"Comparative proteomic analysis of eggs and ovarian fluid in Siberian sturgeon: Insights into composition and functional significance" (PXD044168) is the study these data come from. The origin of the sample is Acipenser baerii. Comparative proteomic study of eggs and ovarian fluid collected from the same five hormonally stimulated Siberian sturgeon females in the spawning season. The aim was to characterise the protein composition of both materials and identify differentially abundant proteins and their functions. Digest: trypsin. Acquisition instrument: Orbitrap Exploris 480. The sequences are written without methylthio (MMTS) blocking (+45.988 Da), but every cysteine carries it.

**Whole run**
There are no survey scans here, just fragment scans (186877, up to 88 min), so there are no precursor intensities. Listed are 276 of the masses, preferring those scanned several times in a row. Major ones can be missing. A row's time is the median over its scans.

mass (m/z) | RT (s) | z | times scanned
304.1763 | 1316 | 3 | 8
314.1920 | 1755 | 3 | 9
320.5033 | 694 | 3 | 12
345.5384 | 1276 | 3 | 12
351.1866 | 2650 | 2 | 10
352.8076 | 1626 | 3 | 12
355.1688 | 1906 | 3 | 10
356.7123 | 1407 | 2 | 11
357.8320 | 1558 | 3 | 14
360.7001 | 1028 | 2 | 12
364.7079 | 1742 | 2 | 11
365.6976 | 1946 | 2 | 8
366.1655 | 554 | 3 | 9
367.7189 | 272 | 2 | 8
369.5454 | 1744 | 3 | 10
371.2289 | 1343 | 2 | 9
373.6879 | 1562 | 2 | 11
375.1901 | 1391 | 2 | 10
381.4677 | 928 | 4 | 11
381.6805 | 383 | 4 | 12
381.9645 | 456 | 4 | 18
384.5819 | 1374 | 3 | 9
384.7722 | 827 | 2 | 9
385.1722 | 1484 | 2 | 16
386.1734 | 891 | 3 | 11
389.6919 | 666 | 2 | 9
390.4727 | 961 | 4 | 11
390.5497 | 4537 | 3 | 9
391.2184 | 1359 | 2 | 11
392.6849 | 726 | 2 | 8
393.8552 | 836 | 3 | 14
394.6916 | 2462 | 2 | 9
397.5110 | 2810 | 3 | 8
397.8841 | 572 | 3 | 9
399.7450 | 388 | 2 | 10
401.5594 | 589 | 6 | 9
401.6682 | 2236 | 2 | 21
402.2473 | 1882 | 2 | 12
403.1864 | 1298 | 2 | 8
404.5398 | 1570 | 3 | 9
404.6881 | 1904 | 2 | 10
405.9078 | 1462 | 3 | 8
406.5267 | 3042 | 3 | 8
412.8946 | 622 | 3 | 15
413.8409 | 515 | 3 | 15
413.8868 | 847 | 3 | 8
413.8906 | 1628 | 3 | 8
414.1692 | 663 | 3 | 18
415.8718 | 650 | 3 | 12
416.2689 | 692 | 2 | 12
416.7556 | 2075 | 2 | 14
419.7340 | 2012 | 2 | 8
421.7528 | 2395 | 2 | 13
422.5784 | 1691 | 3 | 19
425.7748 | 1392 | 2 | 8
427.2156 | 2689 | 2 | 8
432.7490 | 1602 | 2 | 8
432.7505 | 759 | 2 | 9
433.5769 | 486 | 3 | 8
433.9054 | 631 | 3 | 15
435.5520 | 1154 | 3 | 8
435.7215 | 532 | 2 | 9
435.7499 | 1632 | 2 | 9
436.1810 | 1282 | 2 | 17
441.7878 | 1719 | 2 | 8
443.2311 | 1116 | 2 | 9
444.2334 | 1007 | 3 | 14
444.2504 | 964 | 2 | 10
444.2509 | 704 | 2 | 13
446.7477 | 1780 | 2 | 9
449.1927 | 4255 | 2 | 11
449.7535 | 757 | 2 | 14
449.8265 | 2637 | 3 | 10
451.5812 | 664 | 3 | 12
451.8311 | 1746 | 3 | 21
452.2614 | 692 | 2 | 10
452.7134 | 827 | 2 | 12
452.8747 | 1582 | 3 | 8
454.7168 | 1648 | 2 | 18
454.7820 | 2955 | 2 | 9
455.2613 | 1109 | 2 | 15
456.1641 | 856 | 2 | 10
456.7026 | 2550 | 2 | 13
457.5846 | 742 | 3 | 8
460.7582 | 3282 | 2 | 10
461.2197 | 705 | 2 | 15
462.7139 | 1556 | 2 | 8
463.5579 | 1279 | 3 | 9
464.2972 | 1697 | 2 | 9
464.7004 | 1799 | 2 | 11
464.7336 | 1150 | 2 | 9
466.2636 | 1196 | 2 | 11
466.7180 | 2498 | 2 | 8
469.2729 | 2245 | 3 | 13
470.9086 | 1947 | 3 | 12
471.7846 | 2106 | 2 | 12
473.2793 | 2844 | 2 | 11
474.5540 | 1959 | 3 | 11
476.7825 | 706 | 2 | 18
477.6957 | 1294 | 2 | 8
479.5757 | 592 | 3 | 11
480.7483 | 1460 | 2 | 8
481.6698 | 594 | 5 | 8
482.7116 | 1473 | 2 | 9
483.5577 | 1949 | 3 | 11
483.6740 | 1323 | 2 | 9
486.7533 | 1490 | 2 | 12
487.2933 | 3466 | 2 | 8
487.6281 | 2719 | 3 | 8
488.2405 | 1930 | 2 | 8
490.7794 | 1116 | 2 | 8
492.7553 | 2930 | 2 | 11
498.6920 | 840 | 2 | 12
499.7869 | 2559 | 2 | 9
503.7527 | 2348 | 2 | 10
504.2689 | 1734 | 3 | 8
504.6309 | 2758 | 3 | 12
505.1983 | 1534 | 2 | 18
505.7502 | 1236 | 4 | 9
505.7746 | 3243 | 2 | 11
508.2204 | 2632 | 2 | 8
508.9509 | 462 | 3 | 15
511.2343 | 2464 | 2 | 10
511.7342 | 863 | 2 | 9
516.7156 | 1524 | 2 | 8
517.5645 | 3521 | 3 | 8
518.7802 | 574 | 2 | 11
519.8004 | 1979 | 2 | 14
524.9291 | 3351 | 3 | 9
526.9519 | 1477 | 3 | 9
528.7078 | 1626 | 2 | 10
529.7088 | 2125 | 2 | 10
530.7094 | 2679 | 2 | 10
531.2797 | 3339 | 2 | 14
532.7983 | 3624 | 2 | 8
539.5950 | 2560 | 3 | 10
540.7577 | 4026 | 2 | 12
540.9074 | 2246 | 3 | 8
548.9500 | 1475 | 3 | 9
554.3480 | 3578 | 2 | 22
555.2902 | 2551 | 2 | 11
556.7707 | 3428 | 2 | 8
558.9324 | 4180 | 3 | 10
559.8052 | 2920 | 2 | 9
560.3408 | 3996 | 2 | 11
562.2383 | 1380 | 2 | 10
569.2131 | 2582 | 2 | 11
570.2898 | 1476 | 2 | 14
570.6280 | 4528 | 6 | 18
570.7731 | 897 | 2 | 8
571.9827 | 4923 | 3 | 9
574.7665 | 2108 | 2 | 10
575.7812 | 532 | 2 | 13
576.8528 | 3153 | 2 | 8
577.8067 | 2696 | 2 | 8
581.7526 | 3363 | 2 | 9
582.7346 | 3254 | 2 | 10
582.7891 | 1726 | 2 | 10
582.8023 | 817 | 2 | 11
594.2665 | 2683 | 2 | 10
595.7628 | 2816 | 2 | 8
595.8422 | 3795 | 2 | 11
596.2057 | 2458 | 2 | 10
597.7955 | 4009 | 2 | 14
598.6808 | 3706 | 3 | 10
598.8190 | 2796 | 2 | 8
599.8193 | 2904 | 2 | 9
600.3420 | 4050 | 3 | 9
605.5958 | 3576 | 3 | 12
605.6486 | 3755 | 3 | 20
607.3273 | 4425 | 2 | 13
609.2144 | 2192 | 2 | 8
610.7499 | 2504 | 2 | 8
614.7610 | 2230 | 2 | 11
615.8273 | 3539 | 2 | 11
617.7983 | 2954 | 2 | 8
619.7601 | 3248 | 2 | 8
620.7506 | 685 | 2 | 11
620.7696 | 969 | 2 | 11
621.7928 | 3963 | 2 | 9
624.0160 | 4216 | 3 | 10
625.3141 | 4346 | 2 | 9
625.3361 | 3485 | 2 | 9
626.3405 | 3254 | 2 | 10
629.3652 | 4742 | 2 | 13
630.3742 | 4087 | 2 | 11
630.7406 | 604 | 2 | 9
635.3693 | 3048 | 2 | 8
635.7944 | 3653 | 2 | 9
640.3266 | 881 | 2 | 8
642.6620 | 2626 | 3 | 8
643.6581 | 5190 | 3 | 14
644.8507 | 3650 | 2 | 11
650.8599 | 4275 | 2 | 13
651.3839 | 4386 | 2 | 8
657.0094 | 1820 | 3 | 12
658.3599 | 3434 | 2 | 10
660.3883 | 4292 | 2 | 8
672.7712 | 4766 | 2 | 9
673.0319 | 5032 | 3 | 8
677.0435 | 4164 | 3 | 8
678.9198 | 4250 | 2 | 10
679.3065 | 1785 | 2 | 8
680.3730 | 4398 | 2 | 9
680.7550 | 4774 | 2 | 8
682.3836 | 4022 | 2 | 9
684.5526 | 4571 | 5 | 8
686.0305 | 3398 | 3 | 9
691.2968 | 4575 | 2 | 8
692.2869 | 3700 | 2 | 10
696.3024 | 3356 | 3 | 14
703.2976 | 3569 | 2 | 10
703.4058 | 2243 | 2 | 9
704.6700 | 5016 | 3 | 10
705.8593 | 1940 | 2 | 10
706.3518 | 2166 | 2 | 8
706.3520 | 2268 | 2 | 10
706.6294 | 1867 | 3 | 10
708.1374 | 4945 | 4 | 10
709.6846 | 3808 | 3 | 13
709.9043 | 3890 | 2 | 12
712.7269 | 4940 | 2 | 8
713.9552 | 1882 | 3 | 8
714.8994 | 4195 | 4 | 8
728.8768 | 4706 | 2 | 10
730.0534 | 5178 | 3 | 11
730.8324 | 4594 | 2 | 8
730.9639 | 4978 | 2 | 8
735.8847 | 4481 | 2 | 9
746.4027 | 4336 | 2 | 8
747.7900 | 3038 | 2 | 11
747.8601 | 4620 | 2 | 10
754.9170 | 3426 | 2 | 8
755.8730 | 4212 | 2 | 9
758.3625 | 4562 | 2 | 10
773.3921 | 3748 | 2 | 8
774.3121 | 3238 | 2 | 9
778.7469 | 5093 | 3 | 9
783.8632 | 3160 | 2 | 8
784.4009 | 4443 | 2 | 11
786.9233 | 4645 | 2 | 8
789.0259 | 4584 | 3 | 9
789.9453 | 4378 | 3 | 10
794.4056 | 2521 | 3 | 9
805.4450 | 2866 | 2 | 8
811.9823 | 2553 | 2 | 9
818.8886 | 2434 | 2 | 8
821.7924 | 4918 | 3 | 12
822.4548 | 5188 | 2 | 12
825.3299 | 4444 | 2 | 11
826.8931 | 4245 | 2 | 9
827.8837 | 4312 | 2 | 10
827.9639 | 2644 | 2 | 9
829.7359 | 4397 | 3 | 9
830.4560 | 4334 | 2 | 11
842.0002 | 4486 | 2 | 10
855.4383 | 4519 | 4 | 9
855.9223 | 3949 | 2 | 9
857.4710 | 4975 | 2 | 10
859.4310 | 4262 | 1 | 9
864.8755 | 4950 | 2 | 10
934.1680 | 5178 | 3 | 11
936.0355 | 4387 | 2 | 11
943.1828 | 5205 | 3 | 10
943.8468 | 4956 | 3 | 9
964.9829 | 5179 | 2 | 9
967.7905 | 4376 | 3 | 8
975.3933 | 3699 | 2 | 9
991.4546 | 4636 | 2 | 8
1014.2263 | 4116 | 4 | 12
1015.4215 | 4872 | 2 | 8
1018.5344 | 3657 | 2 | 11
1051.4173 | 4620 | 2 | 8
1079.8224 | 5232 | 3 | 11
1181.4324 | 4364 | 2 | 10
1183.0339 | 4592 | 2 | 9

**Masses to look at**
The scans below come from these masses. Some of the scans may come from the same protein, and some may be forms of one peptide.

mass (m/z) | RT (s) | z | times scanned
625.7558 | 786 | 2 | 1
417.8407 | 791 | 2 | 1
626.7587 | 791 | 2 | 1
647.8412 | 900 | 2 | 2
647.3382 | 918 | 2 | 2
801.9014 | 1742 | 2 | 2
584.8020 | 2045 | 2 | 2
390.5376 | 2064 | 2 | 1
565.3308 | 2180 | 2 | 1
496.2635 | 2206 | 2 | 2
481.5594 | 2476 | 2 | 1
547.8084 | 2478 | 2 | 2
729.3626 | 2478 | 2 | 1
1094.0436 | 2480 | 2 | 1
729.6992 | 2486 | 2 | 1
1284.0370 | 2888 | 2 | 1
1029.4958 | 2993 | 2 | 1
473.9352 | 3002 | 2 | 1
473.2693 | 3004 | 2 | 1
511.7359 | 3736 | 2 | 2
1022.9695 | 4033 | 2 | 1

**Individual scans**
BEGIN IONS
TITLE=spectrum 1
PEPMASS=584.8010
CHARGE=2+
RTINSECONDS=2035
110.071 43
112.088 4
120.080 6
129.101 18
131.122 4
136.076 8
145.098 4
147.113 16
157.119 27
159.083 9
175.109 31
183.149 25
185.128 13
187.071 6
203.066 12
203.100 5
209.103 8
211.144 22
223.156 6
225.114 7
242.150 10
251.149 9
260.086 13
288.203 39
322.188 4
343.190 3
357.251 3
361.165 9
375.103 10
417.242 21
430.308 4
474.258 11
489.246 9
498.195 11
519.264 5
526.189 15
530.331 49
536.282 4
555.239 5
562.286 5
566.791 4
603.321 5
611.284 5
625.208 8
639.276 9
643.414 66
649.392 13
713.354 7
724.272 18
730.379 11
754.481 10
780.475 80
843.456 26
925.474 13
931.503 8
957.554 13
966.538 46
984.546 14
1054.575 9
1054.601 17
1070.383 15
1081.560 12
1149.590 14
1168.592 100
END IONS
Labelled peaks: 110.071 = immonium H, 112.088 = immonium R-NH3, 203.066 = b2, 260.086 = b3, 288.203 = y2, 417.242 = y3, 498.195 = a5, 526.189 = b5, 530.331 = y4, 639.276 = b6, 643.414 = y5, 780.475 = y6, 966.538 = y8, 1081.560 = y9, 1168.592 = p
Peptide: SDGEHLLELR 0.99
Protein: Zona pellucida sperm-binding protein 4-like (ZP4, A0AAD8CFI5, Acipenser oxyrinchus)

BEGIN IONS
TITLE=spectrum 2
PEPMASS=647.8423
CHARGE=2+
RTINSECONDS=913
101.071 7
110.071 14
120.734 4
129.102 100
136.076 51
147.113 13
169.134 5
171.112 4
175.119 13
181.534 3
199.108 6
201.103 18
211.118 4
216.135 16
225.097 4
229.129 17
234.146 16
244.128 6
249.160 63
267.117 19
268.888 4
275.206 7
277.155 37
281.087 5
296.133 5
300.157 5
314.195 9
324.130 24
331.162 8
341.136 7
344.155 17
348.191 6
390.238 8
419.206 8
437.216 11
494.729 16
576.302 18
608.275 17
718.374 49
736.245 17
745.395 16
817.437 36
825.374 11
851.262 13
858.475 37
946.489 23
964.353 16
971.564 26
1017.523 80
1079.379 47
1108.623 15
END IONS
Labelled peaks: 129.102 = y1-H2O, 136.076 = immonium Y, 147.113 = y1, 249.160 = a2, 275.206 = y2, 277.155 = b2, 300.157 = internal-AEV, 348.191 = b3, 390.238 = y3, 576.302 = b5, 718.374 = b7, 817.437 = y8, 946.489 = y9, 1017.523 = y10
Peptide: YLAEVAAGEDKK with an M+1 precursor 0.95 or YLAEVAEGDAKK with an M+1 precursor 0.05
Protein: 14-3-3 protein beta/alpha-1 (EOD39_6415, A0A662YZF9, Acipenser ruthenus)

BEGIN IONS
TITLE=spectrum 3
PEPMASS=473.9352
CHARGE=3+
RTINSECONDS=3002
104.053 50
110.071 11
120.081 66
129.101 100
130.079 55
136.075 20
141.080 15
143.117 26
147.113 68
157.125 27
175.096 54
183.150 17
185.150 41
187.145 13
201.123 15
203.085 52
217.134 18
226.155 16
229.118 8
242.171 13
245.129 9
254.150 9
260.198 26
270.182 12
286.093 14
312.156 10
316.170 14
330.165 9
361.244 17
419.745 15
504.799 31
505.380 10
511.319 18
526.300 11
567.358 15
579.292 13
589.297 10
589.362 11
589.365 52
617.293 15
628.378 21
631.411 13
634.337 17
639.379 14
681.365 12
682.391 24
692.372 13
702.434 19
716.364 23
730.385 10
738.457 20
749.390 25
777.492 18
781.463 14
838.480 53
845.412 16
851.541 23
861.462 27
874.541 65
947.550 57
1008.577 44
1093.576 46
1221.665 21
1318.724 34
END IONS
Labelled peaks: 120.081 = immonium F, 129.101 = y1-H2O, 147.113 = y1, 260.198 = y2, 312.156 = internal-DLT-H2O, 330.165 = internal-DLT, 361.244 = y3, 589.362 = y5, 617.293 = internal-PKDEF, 702.434 = y6, 716.364 = b6, 1093.576 = y9, 1221.665 = y10, 1318.724 = y11
Peptide: VPKDEFIDLTIK with an M+2 precursor 0.99
Protein: Zona pellucida sperm-binding protein 4-like (ZP4, A0AAD8CFI5, Acipenser oxyrinchus)

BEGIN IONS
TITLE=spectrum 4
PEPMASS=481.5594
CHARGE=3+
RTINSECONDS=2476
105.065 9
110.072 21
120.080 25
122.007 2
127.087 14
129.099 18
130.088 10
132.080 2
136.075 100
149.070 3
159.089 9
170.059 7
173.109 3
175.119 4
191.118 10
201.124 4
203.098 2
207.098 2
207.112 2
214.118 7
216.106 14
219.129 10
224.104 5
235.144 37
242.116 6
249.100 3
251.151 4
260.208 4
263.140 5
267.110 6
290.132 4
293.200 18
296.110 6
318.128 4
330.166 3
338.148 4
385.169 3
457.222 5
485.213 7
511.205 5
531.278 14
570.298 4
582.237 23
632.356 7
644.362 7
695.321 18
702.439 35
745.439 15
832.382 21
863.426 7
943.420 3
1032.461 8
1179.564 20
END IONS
Labelled peaks: 110.072 = immonium H, 120.080 = immonium F, 130.088 = y1-NH3, 136.075 = immonium Y, 235.144 = a2, 249.100 = internal-EH-H2O, 251.151 = internal-HI, 263.140 = b2, 267.110 = internal-EH, 296.110 = y2, 338.148 = internal-AEH, 485.213 = internal-FAEH, 511.205 = y4, 582.237 = y5, 695.321 = y6, 832.382 = y7, 943.420 = y8-H2O, 1032.461 = y9
Peptide: YVFAEHIASQCK with an M+1 precursor 0.99
Protein: Zona pellucida sperm-binding protein 4-like (ZP4, A0AAD8CFI5, Acipenser oxyrinchus)

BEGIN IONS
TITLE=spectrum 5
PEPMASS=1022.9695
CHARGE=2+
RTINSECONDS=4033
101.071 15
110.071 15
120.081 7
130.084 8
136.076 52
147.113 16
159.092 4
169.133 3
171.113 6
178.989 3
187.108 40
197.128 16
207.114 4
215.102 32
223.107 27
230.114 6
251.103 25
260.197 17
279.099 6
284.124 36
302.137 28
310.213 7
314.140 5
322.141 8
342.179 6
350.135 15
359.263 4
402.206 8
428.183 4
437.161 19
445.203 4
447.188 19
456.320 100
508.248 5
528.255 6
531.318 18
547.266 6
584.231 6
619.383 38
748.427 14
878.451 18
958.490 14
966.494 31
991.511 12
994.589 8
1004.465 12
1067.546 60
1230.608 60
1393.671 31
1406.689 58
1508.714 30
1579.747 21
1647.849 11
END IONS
Labelled peaks: 130.084 = y1-NH3, 136.076 = immonium Y, 147.113 = y1, 169.133 = internal-PV-CO, 187.108 = a2, 197.128 = internal-PV, 215.102 = b2, 223.107 = internal-SY-CO, 251.103 = internal-SY, 260.197 = y2, 279.099 = internal-DY, 284.124 = b3-H2O, 302.137 = b3, 310.213 = internal-PVI, 322.141 = internal-SYA, 350.135 = internal-YAD, 359.263 = y3, 428.183 = internal-YYT, 447.188 = b4-H2O, 456.320 = y4, 619.383 = y5, 748.427 = y6, 966.494 = y8, 1067.546 = y9, 1230.608 = y10, 1393.671 = y11, 1508.714 = y12, 1579.747 = y13
Peptide: DVSYADYYTSMEYPVIK with an M+1 precursor 0.99
Protein: Zona pellucida sperm-binding protein 4-like (ZP4, A0AAD8CFI5, Acipenser oxyrinchus)

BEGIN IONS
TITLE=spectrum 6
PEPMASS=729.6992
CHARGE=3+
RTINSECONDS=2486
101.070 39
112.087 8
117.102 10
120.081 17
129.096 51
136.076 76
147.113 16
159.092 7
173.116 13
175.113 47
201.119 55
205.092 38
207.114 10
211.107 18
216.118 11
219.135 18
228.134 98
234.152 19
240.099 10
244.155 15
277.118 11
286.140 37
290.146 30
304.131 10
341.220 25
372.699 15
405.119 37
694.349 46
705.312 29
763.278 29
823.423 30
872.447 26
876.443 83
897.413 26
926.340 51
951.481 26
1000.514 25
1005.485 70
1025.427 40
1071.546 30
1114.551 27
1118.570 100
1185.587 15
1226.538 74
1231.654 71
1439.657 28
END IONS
Labelled peaks: 101.070 = immonium Q, 120.081 = immonium F, 136.076 = immonium Y, 147.113 = y1, 372.699 = b7++, 823.423 = y7, 872.447 = b8, 951.481 = y8, 1000.514 = b9, 1071.546 = b10, 1114.551 = y9, 1185.587 = y10
Peptide: KATIENSQQAYQEAFEISK with an M+2 precursor 0.90
Protein: 14-3-3 protein beta/alpha-1 (EOD39_6415, A0A662YZF9, Acipenser ruthenus)

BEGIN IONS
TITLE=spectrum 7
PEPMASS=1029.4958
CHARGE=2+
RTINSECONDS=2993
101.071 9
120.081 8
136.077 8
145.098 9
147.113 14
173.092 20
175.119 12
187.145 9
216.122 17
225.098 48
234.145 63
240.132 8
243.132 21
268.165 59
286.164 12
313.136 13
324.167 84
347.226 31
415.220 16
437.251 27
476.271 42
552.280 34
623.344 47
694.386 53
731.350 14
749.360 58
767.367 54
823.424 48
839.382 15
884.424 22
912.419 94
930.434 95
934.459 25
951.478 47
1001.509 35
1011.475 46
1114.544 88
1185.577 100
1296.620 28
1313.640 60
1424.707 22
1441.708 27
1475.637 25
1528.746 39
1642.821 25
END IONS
Labelled peaks: 101.071 = immonium Q, 120.081 = immonium F, 136.077 = immonium Y, 145.098 = a2, 147.113 = y1, 173.092 = b2, 234.145 = y2, 268.165 = b3-H2O, 347.226 = y3, 415.220 = b4, 476.271 = y4, 623.344 = y5, 694.386 = y6, 823.424 = y7, 934.459 = y8-NH3, 951.478 = y8, 1114.544 = y9, 1185.577 = y10, 1296.620 = y11-NH3, 1313.640 = y11, 1441.708 = y12, 1528.746 = y13
Peptide: ATIENSQQAYQEAFEISK with an M+1 precursor 0.99
Protein: 14-3-3 protein beta/alpha-1 (EOD39_6415, A0A662YZF9, Acipenser ruthenus)

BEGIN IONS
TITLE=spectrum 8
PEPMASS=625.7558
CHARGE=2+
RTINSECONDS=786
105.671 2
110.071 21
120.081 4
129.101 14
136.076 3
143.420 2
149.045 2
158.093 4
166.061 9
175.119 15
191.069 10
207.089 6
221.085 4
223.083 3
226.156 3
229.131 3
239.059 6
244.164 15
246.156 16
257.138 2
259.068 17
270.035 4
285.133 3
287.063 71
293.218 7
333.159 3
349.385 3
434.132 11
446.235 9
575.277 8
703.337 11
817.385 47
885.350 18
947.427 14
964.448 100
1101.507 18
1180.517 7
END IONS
Labelled peaks: 110.071 = immonium H, 120.081 = immonium F, 158.093 = y1-NH3, 175.119 = y1, 229.131 = y2-NH3, 246.156 = y2, 257.138 = internal-HF-CO, 259.068 = a2, 285.133 = internal-HF, 287.063 = b2, 434.132 = b3, 446.235 = y4, 575.277 = y5, 703.337 = y6, 817.385 = y7, 947.427 = y8-NH3, 964.448 = y8, 1101.507 = y9
Peptide: CHFNQEAEAR 0.99
Protein: Zona pellucida sperm-binding protein 4-like (ZP4, A0AAD8CFI5, Acipenser oxyrinchus)

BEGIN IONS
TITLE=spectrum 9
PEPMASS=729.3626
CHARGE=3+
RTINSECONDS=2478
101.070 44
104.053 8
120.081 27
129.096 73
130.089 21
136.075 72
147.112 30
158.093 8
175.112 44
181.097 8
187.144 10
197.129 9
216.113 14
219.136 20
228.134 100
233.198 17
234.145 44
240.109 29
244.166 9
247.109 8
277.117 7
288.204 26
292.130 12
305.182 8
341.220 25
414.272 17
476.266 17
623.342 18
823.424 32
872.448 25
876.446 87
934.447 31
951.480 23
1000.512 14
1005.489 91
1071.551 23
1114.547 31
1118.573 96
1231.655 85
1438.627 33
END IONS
Labelled peaks: 101.070 = immonium Q, 120.081 = immonium F, 136.075 = immonium Y, 147.112 = y1, 234.145 = y2, 414.272 = b4, 476.266 = y4, 623.342 = y5, 823.424 = y7, 872.448 = b8, 934.447 = y8-NH3, 951.480 = y8, 1000.512 = b9, 1071.551 = b10, 1114.547 = y9
Peptide: KATIENSQQAYQEAFEISK with an M+1 precursor 0.99
Protein: 14-3-3 protein beta/alpha-1 (EOD39_6415, A0A662YZF9, Acipenser ruthenus)

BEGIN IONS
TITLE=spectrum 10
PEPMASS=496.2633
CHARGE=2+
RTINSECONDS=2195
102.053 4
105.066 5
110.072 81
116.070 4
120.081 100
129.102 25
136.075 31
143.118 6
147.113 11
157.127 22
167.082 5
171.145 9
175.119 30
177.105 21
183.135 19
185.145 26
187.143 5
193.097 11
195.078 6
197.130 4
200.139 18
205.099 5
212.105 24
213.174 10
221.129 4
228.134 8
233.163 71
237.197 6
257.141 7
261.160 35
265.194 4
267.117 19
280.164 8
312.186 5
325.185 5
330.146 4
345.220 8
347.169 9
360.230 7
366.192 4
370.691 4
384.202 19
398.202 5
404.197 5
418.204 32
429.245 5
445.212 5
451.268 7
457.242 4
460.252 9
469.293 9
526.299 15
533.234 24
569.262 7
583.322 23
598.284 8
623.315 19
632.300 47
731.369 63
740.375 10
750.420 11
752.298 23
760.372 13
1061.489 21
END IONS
Labelled peaks: 120.081 = immonium F, 175.119 = y1, 233.163 = a2, 261.160 = b2, 267.117 = y5++, 330.146 = y3-NH3, 347.169 = y3, 360.230 = b3, 366.192 = y7++, 418.204 = y4, 533.234 = y5, 632.300 = y6, 731.369 = y7
Peptide: FLVVDAN[+0.9840]GR 0.80
Protein: Zona pellucida sperm-binding protein 4-like (ZP4, A0AAD8CFI5, Acipenser oxyrinchus), if the peptide is right

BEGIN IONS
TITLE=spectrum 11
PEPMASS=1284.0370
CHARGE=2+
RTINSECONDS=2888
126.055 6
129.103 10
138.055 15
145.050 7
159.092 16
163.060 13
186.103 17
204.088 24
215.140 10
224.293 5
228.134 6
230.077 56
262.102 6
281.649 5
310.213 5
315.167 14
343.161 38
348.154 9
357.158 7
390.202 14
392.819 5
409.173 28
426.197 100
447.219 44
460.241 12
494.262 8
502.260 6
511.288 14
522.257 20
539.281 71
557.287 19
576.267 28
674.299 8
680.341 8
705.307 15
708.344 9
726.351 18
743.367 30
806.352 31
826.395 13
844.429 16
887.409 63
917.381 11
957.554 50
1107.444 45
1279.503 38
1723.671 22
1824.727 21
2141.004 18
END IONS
Labelled peaks: 159.092 = immonium W, 215.140 = internal-LT, 228.134 = internal-NL, 230.077 = b2, 262.102 = y2, 315.167 = a3, 343.161 = b3, 390.202 = y3, 426.197 = b4-H2O, 447.219 = y4, 539.281 = b5-H2O, 557.287 = b5, 576.267 = y5, 705.307 = y6, 726.351 = b6-NH3, 743.367 = b6, 806.352 = y7, 826.395 = b7-H2O, 844.429 = b7, 917.381 = y8-H2O, 1107.444 = y10, 1279.503 = y12, 1723.671 = y16, 1824.727 = y17
Peptide: DNLTLWTSDNQGDGDETEEGKEN 0.99
Protein: 14-3-3 protein beta/alpha-1 (EOD39_6415, A0A662YZF9, Acipenser ruthenus)

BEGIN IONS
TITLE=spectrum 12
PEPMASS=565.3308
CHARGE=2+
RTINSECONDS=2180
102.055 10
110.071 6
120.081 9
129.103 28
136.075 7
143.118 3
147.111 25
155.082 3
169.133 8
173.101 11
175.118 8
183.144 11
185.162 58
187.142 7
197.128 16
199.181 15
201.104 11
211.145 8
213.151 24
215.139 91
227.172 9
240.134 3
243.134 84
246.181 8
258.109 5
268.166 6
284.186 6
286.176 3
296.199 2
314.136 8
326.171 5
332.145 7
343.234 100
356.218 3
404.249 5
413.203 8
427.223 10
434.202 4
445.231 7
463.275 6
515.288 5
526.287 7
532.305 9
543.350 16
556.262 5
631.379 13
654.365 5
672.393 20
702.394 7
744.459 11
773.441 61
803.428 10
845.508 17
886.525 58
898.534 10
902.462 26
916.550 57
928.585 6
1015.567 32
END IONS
Labelled peaks: 102.055 = immonium E, 129.103 = y1-H2O, 147.111 = y1, 169.133 = internal-VP-CO, 197.128 = internal-VP, 215.139 = a2, 243.134 = b2, 246.181 = y2, 296.199 = internal-VPV, 314.136 = internal-TET-H2O, 332.145 = internal-TET, 343.234 = y3, 356.218 = b3, 445.231 = internal-ITET, 543.350 = y5, 672.393 = y6, 773.441 = y7, 886.525 = y8, 1015.567 = y9
Peptide: IEITETVPVK with an M+1 precursor 0.99
Protein: Zona pellucida sperm-binding protein 4-like (ZP4, A0AAD8CFI5, Acipenser oxyrinchus)

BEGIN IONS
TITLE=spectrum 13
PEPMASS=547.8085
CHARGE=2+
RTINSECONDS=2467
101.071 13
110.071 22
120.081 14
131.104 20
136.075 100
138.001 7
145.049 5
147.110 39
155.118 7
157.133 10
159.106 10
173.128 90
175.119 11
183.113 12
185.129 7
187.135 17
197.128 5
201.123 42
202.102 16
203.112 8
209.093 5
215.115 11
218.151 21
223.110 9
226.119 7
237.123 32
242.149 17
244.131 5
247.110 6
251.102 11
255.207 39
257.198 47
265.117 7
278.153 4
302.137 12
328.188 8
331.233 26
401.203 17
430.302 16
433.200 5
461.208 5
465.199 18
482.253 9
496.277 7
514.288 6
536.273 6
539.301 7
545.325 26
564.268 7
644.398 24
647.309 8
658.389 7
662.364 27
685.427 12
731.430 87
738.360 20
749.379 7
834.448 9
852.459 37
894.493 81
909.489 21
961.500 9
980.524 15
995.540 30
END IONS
Labelled peaks: 136.075 = immonium Y, 157.133 = internal-LA-CO, 173.128 = a2, 183.113 = b2-H2O, 185.129 = internal-LA, 201.123 = b2, 218.151 = y2, 223.110 = internal-YS-CO, 237.123 = internal-TY-CO, 247.110 = internal-TY-H2O, 251.102 = internal-YS, 265.117 = internal-TY, 302.137 = internal-SVD, 328.188 = internal-DVL, 331.233 = y3, 401.203 = internal-SVDV, 430.302 = y4, 465.199 = internal-YSVD, 545.325 = y5, 644.398 = y6, 647.309 = b6-H2O, 731.430 = y7, 894.493 = y8, 995.540 = y9
Peptide: VTYSVDVLAK 0.99
Protein: Zona pellucida sperm-binding protein 4-like (ZP4, A0AAD8CFI5, Acipenser oxyrinchus)

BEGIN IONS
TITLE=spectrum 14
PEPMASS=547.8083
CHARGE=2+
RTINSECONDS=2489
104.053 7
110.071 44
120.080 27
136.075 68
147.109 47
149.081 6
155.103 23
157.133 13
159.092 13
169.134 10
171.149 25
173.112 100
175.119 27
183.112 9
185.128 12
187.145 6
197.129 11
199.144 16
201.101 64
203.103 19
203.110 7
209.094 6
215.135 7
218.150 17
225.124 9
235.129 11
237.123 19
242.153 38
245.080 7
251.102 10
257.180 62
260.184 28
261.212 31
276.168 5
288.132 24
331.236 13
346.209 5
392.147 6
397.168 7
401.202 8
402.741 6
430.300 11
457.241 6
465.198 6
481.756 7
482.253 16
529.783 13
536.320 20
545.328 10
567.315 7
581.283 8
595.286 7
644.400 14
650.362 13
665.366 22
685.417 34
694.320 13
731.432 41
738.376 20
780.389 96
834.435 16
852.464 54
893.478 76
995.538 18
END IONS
Same precursor as scan 13 and at about the same time. Shared peaks include scan 13's y2, y3, y4, y5, y6, y7 and y9.
Labelled peaks: 136.075 = immonium Y, 183.112 = b2-H2O, 218.150 = y2, 331.236 = y3, 430.300 = y4, 545.328 = y5, 644.400 = y6, 731.432 = y7, 995.538 = y9
Peptide: VTYSVDVLAK 0.90
Protein: Zona pellucida sperm-binding protein 4-like (ZP4, A0AAD8CFI5, Acipenser oxyrinchus)

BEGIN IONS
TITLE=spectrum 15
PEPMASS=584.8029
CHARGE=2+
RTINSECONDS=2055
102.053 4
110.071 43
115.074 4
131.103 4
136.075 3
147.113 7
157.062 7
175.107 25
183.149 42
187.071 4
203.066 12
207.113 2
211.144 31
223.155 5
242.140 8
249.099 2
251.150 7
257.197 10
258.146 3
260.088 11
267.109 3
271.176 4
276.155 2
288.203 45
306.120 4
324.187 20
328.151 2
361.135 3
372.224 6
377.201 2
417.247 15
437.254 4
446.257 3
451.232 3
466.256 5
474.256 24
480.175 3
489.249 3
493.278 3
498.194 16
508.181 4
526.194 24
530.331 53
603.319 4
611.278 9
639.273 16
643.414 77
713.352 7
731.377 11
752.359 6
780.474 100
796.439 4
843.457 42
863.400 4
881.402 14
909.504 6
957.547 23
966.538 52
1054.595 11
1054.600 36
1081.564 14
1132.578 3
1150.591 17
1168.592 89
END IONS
The same precursor as scan 1 and at about the same time. Shared peaks include that scan's b6, y2, y3, y4, y5, y6, y8 and y9.
Labelled peaks: 110.071 = immonium H, 187.071 = internal-GE, 203.066 = b2, 223.155 = internal-HL-CO, 249.099 = internal-EH-H2O, 251.150 = internal-HL, 260.088 = b3, 267.109 = internal-EH, 271.176 = y2-NH3, 288.203 = y2, 417.247 = y3, 446.257 = y7-H2O++, 493.278 = internal-EHLL, 498.194 = a5, 508.181 = b5-H2O, 526.194 = b5, 530.331 = y4, 611.278 = a6, 639.273 = b6, 643.414 = y5, 752.359 = b7, 780.474 = y6, 881.402 = b8, 966.538 = y8, 1081.564 = y9, 1168.592 = p
Peptide: SDGEHLLELR 0.99
Protein: Zona pellucida sperm-binding protein 4-like (ZP4, A0AAD8CFI5, Acipenser oxyrinchus)

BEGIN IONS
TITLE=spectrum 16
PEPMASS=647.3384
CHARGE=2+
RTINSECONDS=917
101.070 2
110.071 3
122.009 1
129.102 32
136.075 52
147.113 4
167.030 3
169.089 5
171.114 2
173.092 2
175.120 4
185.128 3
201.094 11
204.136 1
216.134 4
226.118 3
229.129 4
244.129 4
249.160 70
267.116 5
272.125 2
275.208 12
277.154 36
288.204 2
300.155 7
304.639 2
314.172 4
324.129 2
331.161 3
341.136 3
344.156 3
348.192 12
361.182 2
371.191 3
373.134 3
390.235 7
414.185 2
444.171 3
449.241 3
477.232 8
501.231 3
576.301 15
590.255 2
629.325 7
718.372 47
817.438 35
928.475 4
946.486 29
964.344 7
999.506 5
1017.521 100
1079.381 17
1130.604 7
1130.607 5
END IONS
Labelled peaks: 129.102 = y1-H2O, 136.075 = immonium Y, 147.113 = y1, 171.114 = internal-VA, 185.128 = internal-LA, 216.134 = internal-DK-CO, 244.129 = internal-DK, 249.160 = a2, 275.208 = y2, 277.154 = b2, 300.155 = internal-AEV, 314.172 = internal-LAE, 348.192 = b3, 371.191 = internal-AEVA, 373.134 = internal-AGED, 390.235 = y3, 449.241 = a4, 477.232 = b4, 576.301 = b5, 629.325 = b6-H2O, 718.372 = b7, 817.438 = y8, 928.475 = y9-H2O, 946.486 = y9, 999.506 = y10-H2O, 1017.521 = y10, 1130.604 = y11
Peptide: YLAEVAAGEDKK 0.95
Protein: 14-3-3 protein beta/alpha-1 (EOD39_6415, A0A662YZF9, Acipenser ruthenus)

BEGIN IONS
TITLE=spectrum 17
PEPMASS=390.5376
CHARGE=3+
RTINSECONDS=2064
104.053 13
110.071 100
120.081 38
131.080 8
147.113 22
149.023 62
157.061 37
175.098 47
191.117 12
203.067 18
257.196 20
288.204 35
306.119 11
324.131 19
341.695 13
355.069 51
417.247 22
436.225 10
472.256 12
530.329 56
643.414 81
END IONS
Labelled peaks: 110.071 = immonium H, 203.067 = b2, 288.204 = y2, 306.119 = internal-GEH-H2O, 324.131 = internal-GEH, 417.247 = y3, 530.329 = y4, 643.414 = y5
Peptide: SDGEHLLELR with an M+1 precursor 0.99
Protein: Zona pellucida sperm-binding protein 4-like (ZP4, A0AAD8CFI5, Acipenser oxyrinchus)

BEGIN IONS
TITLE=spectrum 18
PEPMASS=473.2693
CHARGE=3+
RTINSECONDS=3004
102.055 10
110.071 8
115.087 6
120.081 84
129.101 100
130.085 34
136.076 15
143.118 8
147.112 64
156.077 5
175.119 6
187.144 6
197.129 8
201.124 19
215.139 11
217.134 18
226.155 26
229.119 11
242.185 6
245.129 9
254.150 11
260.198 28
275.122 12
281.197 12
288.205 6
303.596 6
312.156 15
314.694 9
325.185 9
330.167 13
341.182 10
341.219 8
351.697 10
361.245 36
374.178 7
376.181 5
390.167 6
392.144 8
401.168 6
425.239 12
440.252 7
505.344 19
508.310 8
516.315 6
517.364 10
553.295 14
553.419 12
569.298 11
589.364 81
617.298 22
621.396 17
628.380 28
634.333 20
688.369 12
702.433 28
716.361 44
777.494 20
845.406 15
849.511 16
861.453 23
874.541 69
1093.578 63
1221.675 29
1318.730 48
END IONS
Labelled peaks: 102.055 = immonium E, 120.081 = immonium F, 129.101 = y1-H2O, 130.085 = y1-NH3, 147.112 = y1, 187.144 = internal-LT-CO, 197.129 = b2, 201.124 = internal-ID-CO, 215.139 = internal-LT, 226.155 = internal-PK, 229.119 = internal-ID, 242.185 = y2-H2O, 260.198 = y2, 312.156 = internal-DLT-H2O, 330.167 = internal-DLT, 341.182 = internal-PKD, 361.245 = y3, 392.144 = internal-DEF, 440.252 = b4, 569.298 = b5, 589.364 = y5, 617.298 = internal-PKDEF, 688.369 = a6, 702.433 = y6, 716.361 = b6, 849.511 = y7, 1093.578 = y9, 1221.675 = y10, 1318.730 = y11
Peptide: VPKDEFIDLTIK 0.99
Protein: Zona pellucida sperm-binding protein 4-like (ZP4, A0AAD8CFI5, Acipenser oxyrinchus)

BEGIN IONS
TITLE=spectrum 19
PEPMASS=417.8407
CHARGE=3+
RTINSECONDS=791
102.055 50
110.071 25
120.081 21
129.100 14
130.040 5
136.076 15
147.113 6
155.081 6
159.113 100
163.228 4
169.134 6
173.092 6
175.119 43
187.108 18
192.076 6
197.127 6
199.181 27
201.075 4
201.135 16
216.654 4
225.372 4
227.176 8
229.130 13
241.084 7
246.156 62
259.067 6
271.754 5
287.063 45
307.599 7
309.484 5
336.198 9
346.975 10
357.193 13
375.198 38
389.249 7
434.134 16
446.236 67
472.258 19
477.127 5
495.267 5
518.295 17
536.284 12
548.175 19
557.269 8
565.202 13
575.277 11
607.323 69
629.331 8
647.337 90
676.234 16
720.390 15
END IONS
Labelled peaks: 102.055 = immonium E, 110.071 = immonium H, 120.081 = immonium F, 175.119 = y1, 229.130 = y2-NH3, 246.156 = y2, 259.067 = a2, 287.063 = b2, 375.198 = y3, 434.134 = b3, 446.236 = y4, 548.175 = b4, 557.269 = y5-H2O, 575.277 = y5, 676.234 = b5
Peptide: CHFNQEAEAR with an M+1 precursor 0.99
Protein: Zona pellucida sperm-binding protein 4-like (ZP4, A0AAD8CFI5, Acipenser oxyrinchus)

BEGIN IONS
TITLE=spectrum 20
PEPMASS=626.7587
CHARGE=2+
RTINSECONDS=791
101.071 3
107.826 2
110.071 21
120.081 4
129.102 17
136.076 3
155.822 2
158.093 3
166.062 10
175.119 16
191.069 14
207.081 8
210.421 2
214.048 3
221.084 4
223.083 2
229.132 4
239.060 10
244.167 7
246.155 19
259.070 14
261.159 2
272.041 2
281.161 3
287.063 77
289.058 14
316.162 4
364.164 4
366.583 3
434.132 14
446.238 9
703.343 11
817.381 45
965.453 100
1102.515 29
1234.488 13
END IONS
Labelled peaks: 101.071 = immonium Q, 110.071 = immonium H, 120.081 = immonium F, 158.093 = y1-NH3, 175.119 = y1, 229.132 = y2-NH3, 246.155 = y2, 259.070 = a2, 287.063 = b2, 434.132 = b3, 446.238 = y4, 703.343 = y6, 817.381 = y7
Peptide: CHFNQEAEAR with an M+2 precursor 0.99
Protein: Zona pellucida sperm-binding protein 4-like (ZP4, A0AAD8CFI5, Acipenser oxyrinchus)

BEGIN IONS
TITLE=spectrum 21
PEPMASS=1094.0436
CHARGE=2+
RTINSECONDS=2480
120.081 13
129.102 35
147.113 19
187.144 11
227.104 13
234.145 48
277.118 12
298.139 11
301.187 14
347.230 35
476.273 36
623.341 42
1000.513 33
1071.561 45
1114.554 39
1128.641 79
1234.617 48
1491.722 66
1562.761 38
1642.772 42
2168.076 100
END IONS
Labelled peaks: 120.081 = immonium F, 129.102 = y1-H2O, 147.113 = y1, 234.145 = y2, 277.118 = internal-FE, 301.187 = b3, 347.230 = y3, 476.273 = y4, 623.341 = y5, 1000.513 = b9, 1071.561 = b10, 1114.554 = y9, 1234.617 = b11, 1491.722 = b13, 1562.761 = b14, 1642.772 = y14
Peptide: KATIENSQQAYQEAFEISK with an M+2 precursor 0.99
Protein: 14-3-3 protein beta/alpha-1 (EOD39_6415, A0A662YZF9, Acipenser ruthenus)

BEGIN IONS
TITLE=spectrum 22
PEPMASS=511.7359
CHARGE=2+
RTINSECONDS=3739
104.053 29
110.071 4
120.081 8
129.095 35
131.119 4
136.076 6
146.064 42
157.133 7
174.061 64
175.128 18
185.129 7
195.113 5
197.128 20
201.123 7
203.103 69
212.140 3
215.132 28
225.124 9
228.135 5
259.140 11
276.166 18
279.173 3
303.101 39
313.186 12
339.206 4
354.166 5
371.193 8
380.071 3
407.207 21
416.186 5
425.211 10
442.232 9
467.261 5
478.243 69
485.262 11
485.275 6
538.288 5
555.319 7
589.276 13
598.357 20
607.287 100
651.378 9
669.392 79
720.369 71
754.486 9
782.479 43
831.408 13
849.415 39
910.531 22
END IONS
Labelled peaks: 104.053 = immonium M, 146.064 = a1, 174.061 = b1, 259.140 = y2-NH3, 276.166 = y2, 303.101 = b2, 407.207 = y3, 416.186 = b3, 425.211 = y7++, 478.243 = y4, 589.276 = y5-H2O, 607.287 = y5, 720.369 = y6, 831.408 = y7-H2O, 849.415 = y7
Peptide: [+42.0106]-MELEAMTR 0.99
Protein: Dolichyl-diphosphooligosaccharide-protein glycosyltransferase subunit TMEM258 (TMEM258, A0AAD8CZT7, Acipenser oxyrinchus)

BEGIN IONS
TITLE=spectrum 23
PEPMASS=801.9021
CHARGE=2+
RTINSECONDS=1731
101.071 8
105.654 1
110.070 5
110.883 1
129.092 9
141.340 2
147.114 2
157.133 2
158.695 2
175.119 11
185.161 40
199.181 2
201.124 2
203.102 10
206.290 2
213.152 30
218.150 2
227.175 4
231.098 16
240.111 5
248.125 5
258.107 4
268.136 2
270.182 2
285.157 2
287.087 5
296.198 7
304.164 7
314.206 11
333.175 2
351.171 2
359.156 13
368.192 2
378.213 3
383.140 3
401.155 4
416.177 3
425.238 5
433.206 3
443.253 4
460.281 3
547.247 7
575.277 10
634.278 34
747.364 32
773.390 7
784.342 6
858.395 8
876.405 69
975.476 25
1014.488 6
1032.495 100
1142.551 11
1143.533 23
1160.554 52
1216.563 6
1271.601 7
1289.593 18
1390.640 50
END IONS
Labelled peaks: 101.071 = immonium Q, 175.119 = y1, 201.124 = internal-VT, 203.102 = internal-TE-CO, 231.098 = internal-TE, 258.107 = internal-EQ, 285.157 = internal-QGV, 296.198 = b3-H2O, 304.164 = y2, 314.206 = b3, 359.156 = internal-TEQ, 416.177 = y3-NH3, 425.238 = b4-H2O, 433.206 = y3, 443.253 = b4, 547.247 = y4, 634.278 = y5, 747.364 = y6, 858.395 = y7-H2O, 876.405 = y7, 975.476 = y8, 1014.488 = y9-H2O, 1032.495 = y9, 1142.551 = y10-H2O, 1143.533 = y10-NH3, 1160.554 = y10, 1289.593 = y11, 1390.640 = y12
Peptide: LVTEQGVELSNEER 0.99
Protein: 14-3-3 protein beta/alpha-1 (EOD39_6415, A0A662YZF9, Acipenser ruthenus)

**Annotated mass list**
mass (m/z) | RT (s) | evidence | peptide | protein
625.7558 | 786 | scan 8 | CHFNQEAEAR | ZP4
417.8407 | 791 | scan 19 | CHFNQEAEAR with an M+1 precursor | ZP4
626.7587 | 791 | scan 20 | CHFNQEAEAR with an M+2 precursor | ZP4
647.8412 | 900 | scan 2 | YLAEVAAGEDKK with an M+1 precursor | 14-3-3 protein beta/alpha-1 (A0A662YZF9)
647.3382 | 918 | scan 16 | YLAEVAAGEDKK | 14-3-3 protein beta/alpha-1 (A0A662YZF9)
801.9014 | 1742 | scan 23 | LVTEQGVELSNEER | 14-3-3 protein beta/alpha-1 (A0A662YZF9)
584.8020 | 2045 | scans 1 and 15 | SDGEHLLELR | ZP4
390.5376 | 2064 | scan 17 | SDGEHLLELR with an M+1 precursor | ZP4
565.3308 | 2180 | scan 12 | IEITETVPVK with an M+1 precursor | ZP4
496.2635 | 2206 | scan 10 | FLVVDAN[+0.9840]GR (uncertain) | ZP4, if the peptide is right
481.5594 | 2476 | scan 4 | YVFAEHIASQCK with an M+1 precursor | ZP4
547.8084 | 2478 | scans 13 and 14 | VTYSVDVLAK | ZP4
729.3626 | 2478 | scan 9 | KATIENSQQAYQEAFEISK with an M+1 precursor | 14-3-3 protein beta/alpha-1 (A0A662YZF9)
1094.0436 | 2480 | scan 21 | KATIENSQQAYQEAFEISK with an M+2 precursor | 14-3-3 protein beta/alpha-1 (A0A662YZF9)
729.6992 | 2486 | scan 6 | KATIENSQQAYQEAFEISK with an M+2 precursor | 14-3-3 protein beta/alpha-1 (A0A662YZF9)
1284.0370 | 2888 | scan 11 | DNLTLWTSDNQGDGDETEEGKEN | 14-3-3 protein beta/alpha-1 (A0A662YZF9)
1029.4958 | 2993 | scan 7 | ATIENSQQAYQEAFEISK with an M+1 precursor | 14-3-3 protein beta/alpha-1 (A0A662YZF9)
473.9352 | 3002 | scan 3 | VPKDEFIDLTIK with an M+2 precursor | ZP4
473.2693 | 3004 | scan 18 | VPKDEFIDLTIK | ZP4
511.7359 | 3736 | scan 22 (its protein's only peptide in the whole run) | [+42.0106]-MELEAMTR | TMEM258 (rests on one peptide)
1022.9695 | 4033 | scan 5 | DVSYADYYTSMEYPVIK with an M+1 precursor | ZP4

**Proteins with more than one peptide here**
- Scans 1, 3, 4, 5, 8, 12, 13, 14, 15, 17, 18, 19 and 20: 7 peptides of Zona pellucida sperm-binding protein 4-like (ZP4, A0AAD8CFI5, Acipenser oxyrinchus). These scans cover residues 5-16, 26-37, 81-90, 176-185, 207-216, 232-241 and 245-261 of its 411 residues. Scan 10 may belong here too.
- Scans 2, 6, 7, 9, 11, 16, 21 and 23: 5 peptides of 14-3-3 protein beta/alpha-1 (EOD39_6415, A0A662YZF9, Acipenser ruthenus). These scans cover residues 28-41, 128-157 and 223-245 of its 245 residues.